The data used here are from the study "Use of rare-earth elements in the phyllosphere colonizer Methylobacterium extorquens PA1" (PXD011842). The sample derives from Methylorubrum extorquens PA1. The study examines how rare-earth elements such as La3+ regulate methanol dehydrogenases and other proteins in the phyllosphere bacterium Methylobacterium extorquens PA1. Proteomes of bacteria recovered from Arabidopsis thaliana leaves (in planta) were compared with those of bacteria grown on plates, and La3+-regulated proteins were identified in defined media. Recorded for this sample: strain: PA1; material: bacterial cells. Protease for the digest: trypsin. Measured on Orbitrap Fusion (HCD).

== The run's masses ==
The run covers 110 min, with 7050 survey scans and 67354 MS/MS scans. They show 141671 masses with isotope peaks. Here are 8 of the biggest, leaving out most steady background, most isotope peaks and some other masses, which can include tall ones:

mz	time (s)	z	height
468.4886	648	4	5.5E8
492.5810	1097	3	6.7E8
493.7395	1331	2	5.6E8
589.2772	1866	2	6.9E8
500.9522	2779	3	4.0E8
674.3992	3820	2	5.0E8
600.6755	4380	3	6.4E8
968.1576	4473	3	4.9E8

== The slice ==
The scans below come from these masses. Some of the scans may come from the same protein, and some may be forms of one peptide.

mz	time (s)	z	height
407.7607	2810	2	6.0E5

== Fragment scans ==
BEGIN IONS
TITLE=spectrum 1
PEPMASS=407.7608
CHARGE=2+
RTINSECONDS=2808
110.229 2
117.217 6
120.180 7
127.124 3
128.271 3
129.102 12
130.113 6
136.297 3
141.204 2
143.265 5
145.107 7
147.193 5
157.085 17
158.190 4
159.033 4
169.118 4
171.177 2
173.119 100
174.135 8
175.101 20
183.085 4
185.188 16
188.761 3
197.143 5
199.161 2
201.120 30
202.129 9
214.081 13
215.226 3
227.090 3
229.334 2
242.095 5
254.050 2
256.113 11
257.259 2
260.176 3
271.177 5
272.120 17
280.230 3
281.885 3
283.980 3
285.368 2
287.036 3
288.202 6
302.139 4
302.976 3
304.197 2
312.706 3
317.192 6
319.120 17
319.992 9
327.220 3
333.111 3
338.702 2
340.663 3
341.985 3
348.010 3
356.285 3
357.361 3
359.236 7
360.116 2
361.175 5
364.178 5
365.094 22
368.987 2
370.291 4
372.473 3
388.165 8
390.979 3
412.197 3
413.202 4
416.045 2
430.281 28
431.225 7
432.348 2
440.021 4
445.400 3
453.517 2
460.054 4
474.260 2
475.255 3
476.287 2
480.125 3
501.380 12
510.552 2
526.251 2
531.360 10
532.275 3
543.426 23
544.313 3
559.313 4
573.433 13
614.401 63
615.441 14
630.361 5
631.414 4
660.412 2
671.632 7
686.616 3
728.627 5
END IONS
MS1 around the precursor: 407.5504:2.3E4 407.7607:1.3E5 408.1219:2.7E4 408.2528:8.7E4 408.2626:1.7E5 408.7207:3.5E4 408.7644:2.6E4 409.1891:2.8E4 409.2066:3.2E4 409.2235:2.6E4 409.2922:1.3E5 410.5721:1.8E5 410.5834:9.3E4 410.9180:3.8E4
Putative peptide: SLALAAIR
How sure: 99%
Other candidates: none found
Annotated peaks: 614.401 [y6], 201.120 [b2], 430.281 [y4], 359.236 [y3], 288.202 [y2], 271.177 [y2-17]

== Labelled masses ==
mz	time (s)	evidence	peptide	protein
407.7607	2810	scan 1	SLALAAIR	NUDIX hydrolase (A0AAX3WQV2)